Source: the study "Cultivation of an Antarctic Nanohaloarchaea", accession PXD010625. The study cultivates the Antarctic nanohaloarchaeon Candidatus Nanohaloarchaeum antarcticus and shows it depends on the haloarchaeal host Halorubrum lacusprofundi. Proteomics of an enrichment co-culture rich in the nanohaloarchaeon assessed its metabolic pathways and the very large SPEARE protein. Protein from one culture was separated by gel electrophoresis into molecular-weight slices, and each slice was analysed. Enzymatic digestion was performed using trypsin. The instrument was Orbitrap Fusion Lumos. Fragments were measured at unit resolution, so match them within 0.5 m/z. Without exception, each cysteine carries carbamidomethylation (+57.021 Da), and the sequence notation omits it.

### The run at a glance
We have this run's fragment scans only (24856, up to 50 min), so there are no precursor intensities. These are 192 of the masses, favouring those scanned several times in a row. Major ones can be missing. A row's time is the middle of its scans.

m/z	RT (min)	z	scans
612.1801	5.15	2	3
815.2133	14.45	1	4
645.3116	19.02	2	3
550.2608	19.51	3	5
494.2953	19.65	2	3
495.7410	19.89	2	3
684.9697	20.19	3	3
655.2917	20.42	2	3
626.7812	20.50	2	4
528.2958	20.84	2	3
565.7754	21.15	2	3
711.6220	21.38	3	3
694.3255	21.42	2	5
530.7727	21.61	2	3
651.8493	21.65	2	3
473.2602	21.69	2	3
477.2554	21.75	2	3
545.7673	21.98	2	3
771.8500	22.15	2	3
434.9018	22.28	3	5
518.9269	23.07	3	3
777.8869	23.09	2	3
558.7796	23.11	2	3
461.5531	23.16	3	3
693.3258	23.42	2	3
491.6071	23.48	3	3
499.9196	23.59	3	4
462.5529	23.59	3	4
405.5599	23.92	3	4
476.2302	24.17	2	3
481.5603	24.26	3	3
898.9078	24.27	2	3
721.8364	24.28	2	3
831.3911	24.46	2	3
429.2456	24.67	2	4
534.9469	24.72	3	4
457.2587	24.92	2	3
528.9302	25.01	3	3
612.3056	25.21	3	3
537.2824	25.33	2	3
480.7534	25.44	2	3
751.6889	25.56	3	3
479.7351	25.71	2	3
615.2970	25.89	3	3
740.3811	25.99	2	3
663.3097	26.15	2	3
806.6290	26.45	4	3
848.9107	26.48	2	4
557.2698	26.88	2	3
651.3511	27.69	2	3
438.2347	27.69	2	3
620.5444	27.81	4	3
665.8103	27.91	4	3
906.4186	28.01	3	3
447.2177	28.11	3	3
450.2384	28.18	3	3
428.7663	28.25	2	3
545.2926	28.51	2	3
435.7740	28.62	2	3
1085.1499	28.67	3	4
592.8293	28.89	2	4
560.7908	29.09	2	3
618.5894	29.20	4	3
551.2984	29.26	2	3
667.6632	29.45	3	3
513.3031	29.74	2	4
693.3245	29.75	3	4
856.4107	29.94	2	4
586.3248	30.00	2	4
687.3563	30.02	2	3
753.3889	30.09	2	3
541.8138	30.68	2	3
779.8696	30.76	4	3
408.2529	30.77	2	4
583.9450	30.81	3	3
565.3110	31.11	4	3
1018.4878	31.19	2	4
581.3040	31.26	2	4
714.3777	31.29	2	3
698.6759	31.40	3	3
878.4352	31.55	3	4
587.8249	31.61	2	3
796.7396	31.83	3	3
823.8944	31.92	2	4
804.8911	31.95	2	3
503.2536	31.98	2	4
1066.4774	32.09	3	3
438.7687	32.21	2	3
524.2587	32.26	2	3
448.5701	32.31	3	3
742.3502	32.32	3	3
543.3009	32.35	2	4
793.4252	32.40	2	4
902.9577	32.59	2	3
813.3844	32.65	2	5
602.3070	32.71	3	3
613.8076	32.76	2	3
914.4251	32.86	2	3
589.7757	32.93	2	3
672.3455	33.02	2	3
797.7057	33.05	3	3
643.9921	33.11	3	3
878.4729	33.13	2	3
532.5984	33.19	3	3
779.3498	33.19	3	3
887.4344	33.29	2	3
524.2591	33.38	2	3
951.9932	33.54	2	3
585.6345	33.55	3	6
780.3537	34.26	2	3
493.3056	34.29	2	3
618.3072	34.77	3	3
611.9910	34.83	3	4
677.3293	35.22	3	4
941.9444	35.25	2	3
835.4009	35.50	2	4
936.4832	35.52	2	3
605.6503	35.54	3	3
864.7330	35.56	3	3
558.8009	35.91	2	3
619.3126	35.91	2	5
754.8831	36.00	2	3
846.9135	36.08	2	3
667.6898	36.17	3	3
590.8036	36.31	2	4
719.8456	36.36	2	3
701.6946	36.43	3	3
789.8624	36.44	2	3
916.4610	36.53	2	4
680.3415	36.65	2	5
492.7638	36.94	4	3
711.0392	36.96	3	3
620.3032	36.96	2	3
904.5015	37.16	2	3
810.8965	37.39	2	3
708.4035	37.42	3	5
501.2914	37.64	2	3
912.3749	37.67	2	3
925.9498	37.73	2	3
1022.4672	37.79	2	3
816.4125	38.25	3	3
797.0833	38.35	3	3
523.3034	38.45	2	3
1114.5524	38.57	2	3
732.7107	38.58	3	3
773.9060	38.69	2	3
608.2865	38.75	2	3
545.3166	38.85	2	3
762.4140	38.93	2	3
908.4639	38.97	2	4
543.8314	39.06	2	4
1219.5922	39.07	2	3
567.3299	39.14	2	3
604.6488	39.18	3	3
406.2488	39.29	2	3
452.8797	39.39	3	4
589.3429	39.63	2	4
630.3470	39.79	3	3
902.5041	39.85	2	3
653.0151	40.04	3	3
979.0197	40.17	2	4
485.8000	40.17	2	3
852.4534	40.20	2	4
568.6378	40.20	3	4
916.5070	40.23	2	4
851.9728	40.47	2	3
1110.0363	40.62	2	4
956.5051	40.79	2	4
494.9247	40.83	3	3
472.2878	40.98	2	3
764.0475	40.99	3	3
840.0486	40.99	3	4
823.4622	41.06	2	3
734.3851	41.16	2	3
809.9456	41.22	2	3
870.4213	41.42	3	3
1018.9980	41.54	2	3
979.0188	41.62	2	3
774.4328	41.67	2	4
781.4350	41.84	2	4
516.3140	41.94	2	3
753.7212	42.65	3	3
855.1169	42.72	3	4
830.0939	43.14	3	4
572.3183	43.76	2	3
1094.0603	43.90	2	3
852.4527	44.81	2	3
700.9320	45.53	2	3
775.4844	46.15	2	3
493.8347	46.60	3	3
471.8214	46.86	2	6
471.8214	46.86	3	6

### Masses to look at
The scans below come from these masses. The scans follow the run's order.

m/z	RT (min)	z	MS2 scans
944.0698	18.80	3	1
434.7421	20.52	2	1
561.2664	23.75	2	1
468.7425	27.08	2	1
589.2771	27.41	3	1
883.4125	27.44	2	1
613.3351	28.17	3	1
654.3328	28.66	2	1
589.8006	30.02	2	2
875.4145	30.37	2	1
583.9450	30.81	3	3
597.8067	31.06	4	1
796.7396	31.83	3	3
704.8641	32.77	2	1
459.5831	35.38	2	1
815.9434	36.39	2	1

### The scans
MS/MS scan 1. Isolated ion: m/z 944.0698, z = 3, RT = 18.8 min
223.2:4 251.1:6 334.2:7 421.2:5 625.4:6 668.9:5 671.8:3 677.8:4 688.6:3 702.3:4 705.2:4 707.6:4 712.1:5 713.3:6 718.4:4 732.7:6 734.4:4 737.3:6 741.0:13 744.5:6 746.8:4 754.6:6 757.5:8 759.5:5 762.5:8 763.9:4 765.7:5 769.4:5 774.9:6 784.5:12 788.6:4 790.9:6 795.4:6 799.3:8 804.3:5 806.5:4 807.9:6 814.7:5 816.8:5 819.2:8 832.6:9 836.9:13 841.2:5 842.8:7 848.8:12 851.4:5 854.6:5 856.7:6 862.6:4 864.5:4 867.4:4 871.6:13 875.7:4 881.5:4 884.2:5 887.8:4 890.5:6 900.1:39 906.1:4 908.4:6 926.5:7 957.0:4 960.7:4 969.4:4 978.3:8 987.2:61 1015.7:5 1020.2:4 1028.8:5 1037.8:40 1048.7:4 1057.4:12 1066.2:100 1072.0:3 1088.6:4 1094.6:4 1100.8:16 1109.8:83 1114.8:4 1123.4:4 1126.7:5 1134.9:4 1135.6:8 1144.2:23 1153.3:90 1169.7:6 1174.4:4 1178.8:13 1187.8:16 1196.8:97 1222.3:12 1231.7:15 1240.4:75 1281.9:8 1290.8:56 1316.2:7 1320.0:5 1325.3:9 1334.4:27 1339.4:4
Fragment annotation:
- 1135.6: y12
- 741.0: y17(2+)
- 784.5: y18(2+)
- 871.6: y20(2+)
- 900.1: y21(2+)
- 987.2: y23(2+)
- 1037.8: y24(2+)
- 1066.2: y25(2+)
- 1109.8: y26(2+)
- 1153.3: y27(2+)
- 1196.8: y28(2+)
- 1240.4: y29(2+)
- 1290.8: y30(2+)
- 1334.4: y31(2+)
- 251.1: b2
- 848.8: b20(2+)
- 1144.2: y27-H2O(2+)
- 1187.8: y28-H2O(2+)
- 1325.3: y31-H2O(2+)
- 421.2: b4-H2O
- 223.2: a2
- 978.3: y23-H2O(2+) or y23-NH3(2+)
- 1057.4: y25-H2O(2+) or y25-NH3(2+)
- 1100.8: y26-H2O(2+) or y26-NH3(2+)
- 1281.9: y30-H2O(2+) or y30-NH3(2+)
Call: YSTSSSSGTSSGSSSGSSGGSSGSSGGSTRPR
Reliability: 0.99

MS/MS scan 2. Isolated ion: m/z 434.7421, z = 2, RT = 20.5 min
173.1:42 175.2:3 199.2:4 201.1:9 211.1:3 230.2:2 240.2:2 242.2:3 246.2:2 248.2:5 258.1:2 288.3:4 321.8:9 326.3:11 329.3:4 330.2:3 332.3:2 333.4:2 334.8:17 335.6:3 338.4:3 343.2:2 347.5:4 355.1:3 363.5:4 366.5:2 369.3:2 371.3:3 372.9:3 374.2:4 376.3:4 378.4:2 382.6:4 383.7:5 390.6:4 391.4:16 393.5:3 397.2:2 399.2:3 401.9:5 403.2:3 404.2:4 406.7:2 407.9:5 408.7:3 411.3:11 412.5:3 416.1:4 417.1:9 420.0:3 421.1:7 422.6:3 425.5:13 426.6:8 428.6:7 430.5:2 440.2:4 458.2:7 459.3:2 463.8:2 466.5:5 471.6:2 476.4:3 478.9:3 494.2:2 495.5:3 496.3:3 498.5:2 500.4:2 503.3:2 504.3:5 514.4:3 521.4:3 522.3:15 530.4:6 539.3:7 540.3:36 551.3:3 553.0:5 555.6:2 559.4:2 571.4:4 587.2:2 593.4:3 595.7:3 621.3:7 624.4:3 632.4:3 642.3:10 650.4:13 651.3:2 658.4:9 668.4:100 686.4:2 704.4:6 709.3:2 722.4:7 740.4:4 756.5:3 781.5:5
Fragment annotation:
- 248.2: y2
- 411.3: y3
- 540.3: y4
- 668.4: y5
- 334.8: y5(2+)
- 781.5: y6
- 391.4: y6(2+)
- 201.1: b2
- 329.3: b3
- 458.2: b4
- 621.3: b5
- 722.4: b6
- 522.3: y4-H2O
- 650.4: y5-H2O
- 704.4: b6-H2O
- 173.1: a2
- 425.5: p-H2O(2+)
- 412.5: y3 iso1
- 459.3: b4 iso1
Call: SLKEYTK
Reliability: 0.99

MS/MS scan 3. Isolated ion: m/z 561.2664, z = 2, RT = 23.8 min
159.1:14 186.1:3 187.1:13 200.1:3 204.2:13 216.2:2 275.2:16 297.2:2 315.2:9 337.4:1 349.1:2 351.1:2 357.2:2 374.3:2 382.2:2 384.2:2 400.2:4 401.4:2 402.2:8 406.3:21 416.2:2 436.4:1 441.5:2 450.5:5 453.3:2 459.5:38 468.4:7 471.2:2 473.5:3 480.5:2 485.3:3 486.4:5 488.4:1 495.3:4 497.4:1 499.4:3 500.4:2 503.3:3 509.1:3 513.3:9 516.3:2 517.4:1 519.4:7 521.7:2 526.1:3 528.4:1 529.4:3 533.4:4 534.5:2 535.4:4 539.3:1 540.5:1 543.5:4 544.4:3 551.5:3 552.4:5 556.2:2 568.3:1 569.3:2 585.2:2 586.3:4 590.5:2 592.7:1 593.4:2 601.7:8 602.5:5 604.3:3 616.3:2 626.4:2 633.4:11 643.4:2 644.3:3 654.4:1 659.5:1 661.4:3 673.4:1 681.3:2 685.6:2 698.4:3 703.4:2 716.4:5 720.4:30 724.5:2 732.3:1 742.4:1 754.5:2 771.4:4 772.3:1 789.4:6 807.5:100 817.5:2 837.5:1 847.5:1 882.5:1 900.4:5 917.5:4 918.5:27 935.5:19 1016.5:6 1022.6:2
Fragment annotation:
- 204.2: y2
- 275.2: y3
- 406.3: y4
- 519.4: y5
- 633.4: y6
- 720.4: y7
- 807.5: y8
- 935.5: y9
- 187.1: b2
- 315.2: b3
- 402.2: b4
- 716.4: b7
- 918.5: b9
- 186.1: y2-H2O
- 703.4: y7-NH3
- 789.4: y8-H2O
- 917.5: y9-H2O
- 459.5: y9-H2O(2+)
- 297.2: b3-H2O
- 384.2: b4-H2O
- 586.3: b6-NH3
- 698.4: b7-H2O
- 900.4: b9-H2O
- 159.1: a2
Call: DAQSSNIMAGK
Reliability: 0.99

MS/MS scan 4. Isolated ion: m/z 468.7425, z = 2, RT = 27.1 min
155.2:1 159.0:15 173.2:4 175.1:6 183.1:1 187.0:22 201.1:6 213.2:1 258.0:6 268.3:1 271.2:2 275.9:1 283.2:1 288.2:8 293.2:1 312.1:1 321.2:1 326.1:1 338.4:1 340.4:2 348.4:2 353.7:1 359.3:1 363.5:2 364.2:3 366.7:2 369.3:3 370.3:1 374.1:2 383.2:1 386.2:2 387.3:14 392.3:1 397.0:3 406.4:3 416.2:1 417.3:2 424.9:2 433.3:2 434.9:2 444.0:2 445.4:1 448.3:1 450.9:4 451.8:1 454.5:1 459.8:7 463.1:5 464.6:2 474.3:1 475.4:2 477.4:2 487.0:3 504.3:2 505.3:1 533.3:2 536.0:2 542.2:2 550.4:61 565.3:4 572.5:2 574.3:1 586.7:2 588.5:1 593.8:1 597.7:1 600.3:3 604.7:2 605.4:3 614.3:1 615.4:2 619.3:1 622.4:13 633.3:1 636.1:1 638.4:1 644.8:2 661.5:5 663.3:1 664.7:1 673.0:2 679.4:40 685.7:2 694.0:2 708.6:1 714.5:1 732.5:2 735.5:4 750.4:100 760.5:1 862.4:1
Fragment annotation:
- 175.1: y1
- 288.2: y2
- 387.3: y3
- 550.4: y4
- 679.4: y5
- 750.4: y6
- 187.0: b2
- 258.0: b3
- 661.5: y5-H2O
- 732.5: y6-H2O
- 159.0: a2
- 459.8: p-H2O(2+)
Call: GEAEYVLR
Reliability: 0.99

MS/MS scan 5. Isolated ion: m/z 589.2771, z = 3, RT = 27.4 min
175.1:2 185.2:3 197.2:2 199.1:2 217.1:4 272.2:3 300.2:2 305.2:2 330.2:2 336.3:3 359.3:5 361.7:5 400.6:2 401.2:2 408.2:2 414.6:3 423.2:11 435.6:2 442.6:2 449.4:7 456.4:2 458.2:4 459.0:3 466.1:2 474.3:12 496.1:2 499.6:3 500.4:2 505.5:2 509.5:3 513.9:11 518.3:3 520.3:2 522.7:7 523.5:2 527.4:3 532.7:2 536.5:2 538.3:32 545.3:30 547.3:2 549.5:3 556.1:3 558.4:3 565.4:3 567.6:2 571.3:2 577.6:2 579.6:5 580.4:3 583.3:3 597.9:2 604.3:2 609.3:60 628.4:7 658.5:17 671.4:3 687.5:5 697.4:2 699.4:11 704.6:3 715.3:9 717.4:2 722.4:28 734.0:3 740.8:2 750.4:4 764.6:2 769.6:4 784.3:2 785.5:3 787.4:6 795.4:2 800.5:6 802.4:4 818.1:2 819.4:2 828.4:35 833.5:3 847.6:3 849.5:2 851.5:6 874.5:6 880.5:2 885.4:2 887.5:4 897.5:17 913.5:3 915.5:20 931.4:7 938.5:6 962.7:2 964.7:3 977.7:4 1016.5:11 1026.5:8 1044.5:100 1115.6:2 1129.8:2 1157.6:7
Fragment annotation:
- 423.2: y3
- 538.3: y4
- 609.3: y5
- 722.4: y6
- 851.5: y7
- 938.5: y8
- 734.0: y13(2+)
- 300.2: b2
- 456.4: b3
- 628.4: b5
- 699.4: b6
- 828.4: b7
- 915.5: b8
- 1044.5: b9
- 1157.6: b10
- 520.3: y4-H2O
- 897.5: b8-H2O
- 1026.5: b9-H2O
- 513.9: b9-H2O(2+)
- 1016.5: a9
Call: IWRGDAESELADTM(ox)R
Reliability: 0.99

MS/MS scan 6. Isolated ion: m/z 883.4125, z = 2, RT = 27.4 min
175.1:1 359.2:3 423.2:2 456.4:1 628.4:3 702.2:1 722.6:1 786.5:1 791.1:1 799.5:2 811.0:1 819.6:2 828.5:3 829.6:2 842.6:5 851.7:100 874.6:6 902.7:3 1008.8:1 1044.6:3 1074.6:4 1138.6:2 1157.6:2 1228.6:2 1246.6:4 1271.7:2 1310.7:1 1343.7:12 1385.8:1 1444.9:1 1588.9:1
The same neutral mass as scan 5, at another charge and at about the same time. Shared peaks include that scan's b3, b5, b7, b9, b10, y3 and y7.
Fragment annotation:
- 175.1: y1
- 423.2: y3
- 851.7: y7
- 456.4: b3
- 628.4: b5
- 828.5: b7
- 1044.6: b9
- 1157.6: b10
- 1228.6: b11
- 1343.7: b12
- 874.6: p-H2O(2+)
- 829.6: b7 iso1
Call: IWRGDAESELADTM(ox)R
Reliability: 0.99

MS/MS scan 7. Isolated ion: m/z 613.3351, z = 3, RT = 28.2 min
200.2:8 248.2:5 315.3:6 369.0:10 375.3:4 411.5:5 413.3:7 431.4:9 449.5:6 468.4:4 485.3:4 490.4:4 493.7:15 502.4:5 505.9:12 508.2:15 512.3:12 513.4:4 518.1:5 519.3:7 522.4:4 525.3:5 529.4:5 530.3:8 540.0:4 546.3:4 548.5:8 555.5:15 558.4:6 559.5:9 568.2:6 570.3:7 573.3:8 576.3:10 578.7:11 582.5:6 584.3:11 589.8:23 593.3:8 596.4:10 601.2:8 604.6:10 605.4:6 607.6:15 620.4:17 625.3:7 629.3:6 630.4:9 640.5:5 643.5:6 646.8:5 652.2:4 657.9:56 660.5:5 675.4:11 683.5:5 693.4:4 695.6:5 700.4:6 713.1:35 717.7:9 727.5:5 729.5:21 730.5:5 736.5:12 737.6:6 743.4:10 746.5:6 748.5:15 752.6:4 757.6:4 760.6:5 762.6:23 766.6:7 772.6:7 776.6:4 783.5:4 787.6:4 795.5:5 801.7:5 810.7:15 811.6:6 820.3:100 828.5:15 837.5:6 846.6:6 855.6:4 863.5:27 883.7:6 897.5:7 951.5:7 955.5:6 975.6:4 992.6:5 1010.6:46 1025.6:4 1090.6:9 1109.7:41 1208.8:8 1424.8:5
Fragment annotation:
- 248.2: y2
- 519.3: y5
- 620.4: y6
- 748.5: y7
- 863.5: y8
- 1010.6: y9
- 505.9: y9(2+)
- 1109.7: y10
- 555.5: y10(2+)
- 1208.8: y11
- 1424.8: y13
- 713.1: y13(2+)
- 762.6: y14(2+)
- 820.3: y15(2+)
- 589.8: y16(3+)
- 200.2: b2
- 315.3: b3
- 529.4: b5
- 630.4: b6
- 729.5: b7
- 828.5: b8
- 975.6: b9
- 1090.6: b10
- 660.5: b12(2+)
- 493.7: b14(3+)
- 992.6: y9-H2O
- 512.3: b5-NH3
- 607.6: p-H2O(3+)
- 513.4: b5-NH3 iso1
Call: AKDVDTVVFDKTGTLTK
Reliability: 0.99

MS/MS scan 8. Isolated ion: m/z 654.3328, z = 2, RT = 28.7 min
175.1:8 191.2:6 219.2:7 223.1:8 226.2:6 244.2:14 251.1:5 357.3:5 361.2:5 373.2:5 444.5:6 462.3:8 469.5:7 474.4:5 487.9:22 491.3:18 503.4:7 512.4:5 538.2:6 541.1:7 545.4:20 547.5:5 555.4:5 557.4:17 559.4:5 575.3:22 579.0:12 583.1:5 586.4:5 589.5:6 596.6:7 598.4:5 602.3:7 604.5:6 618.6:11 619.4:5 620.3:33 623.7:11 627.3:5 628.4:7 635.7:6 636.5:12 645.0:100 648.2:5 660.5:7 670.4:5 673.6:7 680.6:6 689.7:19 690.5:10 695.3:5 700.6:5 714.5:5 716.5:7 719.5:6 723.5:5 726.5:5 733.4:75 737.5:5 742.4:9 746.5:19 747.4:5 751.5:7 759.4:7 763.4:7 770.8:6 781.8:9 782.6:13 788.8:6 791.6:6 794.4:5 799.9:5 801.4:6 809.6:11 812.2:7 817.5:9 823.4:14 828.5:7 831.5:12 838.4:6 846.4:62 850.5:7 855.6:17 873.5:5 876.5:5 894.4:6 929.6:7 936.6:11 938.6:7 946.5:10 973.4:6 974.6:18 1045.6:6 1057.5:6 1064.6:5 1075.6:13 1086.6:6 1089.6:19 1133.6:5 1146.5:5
Fragment annotation:
- 175.1: y1
- 491.3: y5
- 620.3: y6
- 733.4: y7
- 846.4: y8
- 974.6: y9
- 487.9: y9(2+)
- 1089.6: y10
- 545.4: y10(2+)
- 219.2: b2
- 462.3: b4
- 575.3: b5
- 817.5: b7
- 1133.6: b11
- 602.3: y6-H2O
- 828.5: y8-H2O
- 557.4: b5-H2O
- 670.4: b6-H2O
- 191.2: a2
- 660.5: a6
- 645.0: p-H2O(2+)
Call: AFDKLLEGSGDR
Reliability: 0.99

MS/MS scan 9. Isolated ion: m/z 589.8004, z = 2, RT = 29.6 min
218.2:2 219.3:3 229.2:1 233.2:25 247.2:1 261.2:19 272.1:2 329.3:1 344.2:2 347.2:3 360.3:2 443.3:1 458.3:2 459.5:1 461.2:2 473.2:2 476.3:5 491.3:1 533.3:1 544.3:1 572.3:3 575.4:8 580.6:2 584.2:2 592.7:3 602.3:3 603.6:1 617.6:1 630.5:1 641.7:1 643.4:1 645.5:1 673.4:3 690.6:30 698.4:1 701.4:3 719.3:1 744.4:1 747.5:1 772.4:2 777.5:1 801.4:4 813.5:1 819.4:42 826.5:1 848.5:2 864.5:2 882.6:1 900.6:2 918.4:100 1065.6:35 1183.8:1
Fragment annotation:
- 218.2: y2
- 347.2: y3
- 476.3: y4
- 575.4: y5
- 690.6: y6
- 819.4: y7
- 918.4: y8
- 1065.6: y9
- 261.2: b2
- 673.4: y6-NH3
- 801.4: y7-H2O
- 233.2: a2
Call: IFVEDVEEAK
Reliability: 0.99

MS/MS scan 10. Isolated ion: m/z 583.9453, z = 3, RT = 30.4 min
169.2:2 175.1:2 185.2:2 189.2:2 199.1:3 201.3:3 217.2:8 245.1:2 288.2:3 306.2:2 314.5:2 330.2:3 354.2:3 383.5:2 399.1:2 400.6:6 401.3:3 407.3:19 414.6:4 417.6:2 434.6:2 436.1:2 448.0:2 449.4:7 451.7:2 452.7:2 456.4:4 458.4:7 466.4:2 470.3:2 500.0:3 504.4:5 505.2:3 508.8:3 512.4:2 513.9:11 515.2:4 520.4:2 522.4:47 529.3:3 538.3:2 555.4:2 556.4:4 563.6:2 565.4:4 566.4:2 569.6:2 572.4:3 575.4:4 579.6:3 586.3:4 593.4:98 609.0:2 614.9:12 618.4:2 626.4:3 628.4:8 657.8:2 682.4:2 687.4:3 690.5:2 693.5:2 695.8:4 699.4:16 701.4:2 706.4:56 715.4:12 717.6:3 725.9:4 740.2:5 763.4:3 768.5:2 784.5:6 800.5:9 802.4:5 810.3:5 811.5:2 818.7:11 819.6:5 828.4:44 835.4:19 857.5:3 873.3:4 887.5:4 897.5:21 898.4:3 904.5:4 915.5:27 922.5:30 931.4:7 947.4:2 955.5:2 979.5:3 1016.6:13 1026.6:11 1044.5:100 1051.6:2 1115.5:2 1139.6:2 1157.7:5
Against scan 5, this peptide measures about 16.00 Da lighter. Recurring here: that scan's b3, b5, b6, b7, b8, b9 and b10. Shifted by that mass: that scan's y3 to 407.3, y4 to 522.4, y5 to 593.4, y6 to 706.4, y7 to 835.4.
Fragment annotation:
- 175.1: y1
- 407.3: y3
- 522.4: y4
- 593.4: y5
- 706.4: y6
- 835.4: y7
- 922.5: y8
- 1051.6: y9
- 725.9: y13(2+)
- 818.7: y14(2+)
- 456.4: b3
- 628.4: b5
- 699.4: b6
- 828.4: b7
- 915.5: b8
- 458.4: b8(2+)
- 1044.5: b9
- 1157.7: b10
- 614.9: b11(2+)
- 904.5: y8-H2O
- 897.5: b8-H2O
- 1026.6: b9-H2O
- 513.9: b9-H2O(2+)
- 1139.6: b10-H2O
- 898.4: b8-H2O iso1
Call: IWRGDAESELADTMR
Reliability: 0.99

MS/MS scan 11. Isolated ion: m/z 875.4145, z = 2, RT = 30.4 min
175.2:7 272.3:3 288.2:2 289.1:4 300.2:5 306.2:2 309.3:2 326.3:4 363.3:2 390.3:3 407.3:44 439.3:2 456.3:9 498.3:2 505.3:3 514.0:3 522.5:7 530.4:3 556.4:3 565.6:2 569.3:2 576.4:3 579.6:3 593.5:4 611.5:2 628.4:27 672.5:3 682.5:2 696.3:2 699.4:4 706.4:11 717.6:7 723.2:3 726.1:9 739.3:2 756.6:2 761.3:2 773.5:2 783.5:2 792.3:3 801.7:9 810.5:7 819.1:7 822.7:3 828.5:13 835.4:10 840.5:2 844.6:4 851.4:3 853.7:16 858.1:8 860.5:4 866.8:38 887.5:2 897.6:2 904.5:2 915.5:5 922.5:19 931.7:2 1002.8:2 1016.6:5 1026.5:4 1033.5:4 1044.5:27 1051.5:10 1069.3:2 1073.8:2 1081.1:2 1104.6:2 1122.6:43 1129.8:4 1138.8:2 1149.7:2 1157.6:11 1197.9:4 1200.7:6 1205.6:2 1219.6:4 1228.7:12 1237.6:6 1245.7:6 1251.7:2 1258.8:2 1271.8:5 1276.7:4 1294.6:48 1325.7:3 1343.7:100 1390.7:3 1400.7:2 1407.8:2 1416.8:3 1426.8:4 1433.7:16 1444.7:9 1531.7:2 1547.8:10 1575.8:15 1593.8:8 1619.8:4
Same neutral mass as scan 10, at another charge and at about the same time. Recurring here: scan 10's y1, y3, y6, y7, y8, y9, y13(2+) and y14(2+).
Fragment annotation:
- 175.2: y1
- 306.2: y2
- 407.3: y3
- 706.4: y6
- 835.4: y7
- 922.5: y8
- 1051.5: y9
- 1122.6: y10
- 1237.6: y11
- 1294.6: y12
- 726.1: y13(2+)
- 819.1: y14(2+)
- 300.2: b2
- 456.3: b3
- 628.4: b5
- 699.4: b6
- 828.5: b7
- 915.5: b8
- 1044.5: b9
- 1157.6: b10
- 1228.7: b11
- 1343.7: b12
- 1444.7: b13
- 1575.8: b14
- 289.1: y2-NH3
- 390.3: y3-NH3
- 505.3: y4-NH3
- 576.4: y5-NH3
- 1033.5: y9-H2O
- 1219.6: y11-H2O
- 1433.7: y13-NH3
- 1619.8: y14-NH3
- 439.3: b3-NH3
- 611.5: b5-NH3
- 810.5: b7-H2O
- 1026.5: b9-H2O
- 1325.7: b12-H2O
- 1426.8: b13-H2O
- 272.3: a2
- 887.5: a8
- 1016.6: a9
- 1200.7: a11
- 1416.8: a13
- 1547.8: a14
- 866.8: p-H2O(2+)
Call: IWRGDAESELADTMR
Reliability: 0.99

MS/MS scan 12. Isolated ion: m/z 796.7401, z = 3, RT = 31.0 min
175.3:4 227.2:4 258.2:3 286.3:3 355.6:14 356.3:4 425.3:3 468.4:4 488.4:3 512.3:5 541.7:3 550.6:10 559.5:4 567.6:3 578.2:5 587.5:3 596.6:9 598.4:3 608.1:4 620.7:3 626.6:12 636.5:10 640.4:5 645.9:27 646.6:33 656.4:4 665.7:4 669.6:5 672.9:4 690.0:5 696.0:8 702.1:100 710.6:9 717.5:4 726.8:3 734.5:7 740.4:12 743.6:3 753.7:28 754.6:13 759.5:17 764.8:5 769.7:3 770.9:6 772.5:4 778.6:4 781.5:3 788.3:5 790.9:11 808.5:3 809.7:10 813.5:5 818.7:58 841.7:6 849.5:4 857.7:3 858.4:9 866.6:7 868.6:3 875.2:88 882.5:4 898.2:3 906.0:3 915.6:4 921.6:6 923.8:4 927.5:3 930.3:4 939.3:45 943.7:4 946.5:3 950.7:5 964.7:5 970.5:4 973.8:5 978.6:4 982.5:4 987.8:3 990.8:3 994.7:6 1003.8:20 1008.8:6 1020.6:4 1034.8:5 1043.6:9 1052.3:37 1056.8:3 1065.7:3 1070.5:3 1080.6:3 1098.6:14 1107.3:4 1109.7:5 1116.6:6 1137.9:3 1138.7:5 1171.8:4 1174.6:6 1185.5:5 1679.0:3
Fragment annotation: no assignments
Call: no reliable match

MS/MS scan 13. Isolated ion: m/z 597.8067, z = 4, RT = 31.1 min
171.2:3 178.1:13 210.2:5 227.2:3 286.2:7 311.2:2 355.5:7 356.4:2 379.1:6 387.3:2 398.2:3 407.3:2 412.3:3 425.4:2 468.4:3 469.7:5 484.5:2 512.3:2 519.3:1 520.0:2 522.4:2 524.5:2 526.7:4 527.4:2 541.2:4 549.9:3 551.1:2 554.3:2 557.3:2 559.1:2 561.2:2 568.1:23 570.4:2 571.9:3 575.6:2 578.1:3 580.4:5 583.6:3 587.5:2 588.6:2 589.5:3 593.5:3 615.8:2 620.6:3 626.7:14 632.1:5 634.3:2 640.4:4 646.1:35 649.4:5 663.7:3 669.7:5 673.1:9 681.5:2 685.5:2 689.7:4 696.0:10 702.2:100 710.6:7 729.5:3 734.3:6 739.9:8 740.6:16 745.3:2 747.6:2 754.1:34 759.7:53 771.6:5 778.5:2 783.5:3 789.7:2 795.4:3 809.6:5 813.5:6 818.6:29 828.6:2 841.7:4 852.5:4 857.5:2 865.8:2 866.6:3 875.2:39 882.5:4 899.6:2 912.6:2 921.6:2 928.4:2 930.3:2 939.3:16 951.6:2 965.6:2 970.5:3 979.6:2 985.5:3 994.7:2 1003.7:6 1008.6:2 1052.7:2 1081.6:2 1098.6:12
Fragment annotation:
- 568.1: y9(2+)
- 646.1: y11(2+)
- 754.1: y13(2+)
- 818.6: y14(2+)
- 875.2: y15(2+)
- 939.3: y16(2+)
- 626.7: y16(3+)
- 1003.7: y17(2+)
- 702.2: y18(3+)
- 171.2: b2
- 286.2: b3
- 512.3: b5
- 640.4: b6
- 882.5: b8
- 1098.6: b10
- 549.9: b10(2+)
- 407.3: y3-H2O
- 696.0: y18-H2O(3+)
Call: LGDPEKLETDVGPVIDRD(me)SYR
Reliability: 0.70
Close rivals: LGDPEKLETDVGPVIDR(me)DSYR (0.10); LGDPEKLETDVGPVID(me)RDSYR (0.05)
The site of the modification is ambiguous.

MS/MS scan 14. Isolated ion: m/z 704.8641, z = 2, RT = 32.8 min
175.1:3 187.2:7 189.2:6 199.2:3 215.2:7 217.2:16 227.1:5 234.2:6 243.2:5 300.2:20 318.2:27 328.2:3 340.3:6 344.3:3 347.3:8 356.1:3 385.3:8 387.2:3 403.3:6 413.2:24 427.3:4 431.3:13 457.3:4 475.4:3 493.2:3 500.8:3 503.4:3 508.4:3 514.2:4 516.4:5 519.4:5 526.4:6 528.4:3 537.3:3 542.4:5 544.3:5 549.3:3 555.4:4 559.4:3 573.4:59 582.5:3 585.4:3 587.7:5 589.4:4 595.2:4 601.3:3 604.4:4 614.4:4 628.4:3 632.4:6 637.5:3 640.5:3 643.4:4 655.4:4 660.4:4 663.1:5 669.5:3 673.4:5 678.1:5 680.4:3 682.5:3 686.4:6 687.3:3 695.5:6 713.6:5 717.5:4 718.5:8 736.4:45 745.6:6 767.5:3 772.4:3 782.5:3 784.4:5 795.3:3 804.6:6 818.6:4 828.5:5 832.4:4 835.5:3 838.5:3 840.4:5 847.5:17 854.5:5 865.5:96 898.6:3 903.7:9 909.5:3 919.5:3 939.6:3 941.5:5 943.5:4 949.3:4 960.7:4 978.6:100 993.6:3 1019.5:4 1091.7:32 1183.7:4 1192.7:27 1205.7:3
Fragment annotation:
- 234.2: y2
- 347.3: y3
- 573.4: y5
- 736.4: y6
- 865.5: y7
- 978.6: y8
- 1091.7: y9
- 1192.7: y10
- 318.2: b3
- 431.3: b4
- 544.3: b5
- 673.4: b6
- 555.4: y5-H2O
- 718.5: y6-H2O
- 847.5: y7-H2O
- 199.2: b2-H2O
- 300.2: b3-H2O
- 413.2: b4-H2O
- 526.4: b5-H2O
- 655.4: b6-H2O
- 189.2: a2
- 403.3: a4
- 516.4: a5
- 217.2: b2 or y2-NH3
Call: SETLIEYPELSK
Reliability: 0.99

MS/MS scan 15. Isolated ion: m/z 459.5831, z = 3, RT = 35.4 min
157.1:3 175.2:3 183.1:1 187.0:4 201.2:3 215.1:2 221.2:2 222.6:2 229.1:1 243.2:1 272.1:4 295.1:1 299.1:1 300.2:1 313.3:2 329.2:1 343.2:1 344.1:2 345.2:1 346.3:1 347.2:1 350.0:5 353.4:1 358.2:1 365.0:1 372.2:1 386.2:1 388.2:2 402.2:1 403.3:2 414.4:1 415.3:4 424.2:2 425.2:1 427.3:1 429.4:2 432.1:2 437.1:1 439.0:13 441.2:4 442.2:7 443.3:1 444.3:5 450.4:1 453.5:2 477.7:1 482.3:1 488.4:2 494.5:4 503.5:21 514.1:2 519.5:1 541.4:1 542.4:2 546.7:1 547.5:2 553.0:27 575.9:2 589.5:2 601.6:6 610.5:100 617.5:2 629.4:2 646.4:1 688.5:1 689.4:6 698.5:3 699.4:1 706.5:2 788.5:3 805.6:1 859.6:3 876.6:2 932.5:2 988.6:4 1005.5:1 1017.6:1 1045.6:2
Fragment annotation:
- 175.2: y1
- 444.3: y3
- 222.6: y3(2+)
- 706.5: y5
- 403.3: y6(2+)
- 439.0: y7(2+)
- 503.5: y8(2+)
- 553.0: y9(2+)
- 610.5: y10(2+)
- 157.1: b2
- 272.1: b3
- 932.5: b9
- 689.4: y5-NH3
- 788.5: y6-NH3
- 988.6: y8-NH3
Call: GVDVEAVFDRIR with an M+1 precursor
Reliability: 0.99

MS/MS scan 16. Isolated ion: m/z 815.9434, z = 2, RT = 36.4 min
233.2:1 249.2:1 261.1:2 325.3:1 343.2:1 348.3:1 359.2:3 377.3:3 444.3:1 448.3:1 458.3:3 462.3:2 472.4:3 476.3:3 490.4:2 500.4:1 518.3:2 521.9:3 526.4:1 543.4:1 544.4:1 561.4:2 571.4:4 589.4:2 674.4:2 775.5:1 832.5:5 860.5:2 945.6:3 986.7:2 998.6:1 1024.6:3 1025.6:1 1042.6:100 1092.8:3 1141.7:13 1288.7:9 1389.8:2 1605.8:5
Fragment annotation:
- 518.3: y4
- 775.5: y6
- 832.5: y7
- 945.6: y8
- 1042.6: y9
- 521.9: y9(2+)
- 1141.7: y10
- 1288.7: y11
- 1389.8: y12
- 343.2: b4
- 490.4: b5
- 589.4: b6
- 1024.6: y9-H2O
- 325.3: b4-H2O
- 472.4: b5-H2O
- 571.4: b6-H2O
Call: IGATFVPLGQELTER
Reliability: 0.99

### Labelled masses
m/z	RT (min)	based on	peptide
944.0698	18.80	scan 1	YSTSSSSGTSSGSSSGSSGGSSGSSGGSTRPR
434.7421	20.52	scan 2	SLKEYTK
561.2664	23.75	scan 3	DAQSSNIMAGK
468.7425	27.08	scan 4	GEAEYVLR
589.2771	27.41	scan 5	IWRGDAESELADTM(ox)R
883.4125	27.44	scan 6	IWRGDAESELADTM(ox)R
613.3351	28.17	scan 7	AKDVDTVVFDKTGTLTK
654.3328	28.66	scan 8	AFDKLLEGSGDR
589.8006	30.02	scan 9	IFVEDVEEAK
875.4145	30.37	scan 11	IWRGDAESELADTMR
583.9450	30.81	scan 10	IWRGDAESELADTMR
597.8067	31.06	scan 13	LGDPEKLETDVGPVIDRD(me)SYR (site uncertain)
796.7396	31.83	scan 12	unknown
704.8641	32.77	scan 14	SETLIEYPELSK
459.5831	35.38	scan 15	GVDVEAVFDRIR with an M+1 precursor
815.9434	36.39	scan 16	IGATFVPLGQELTER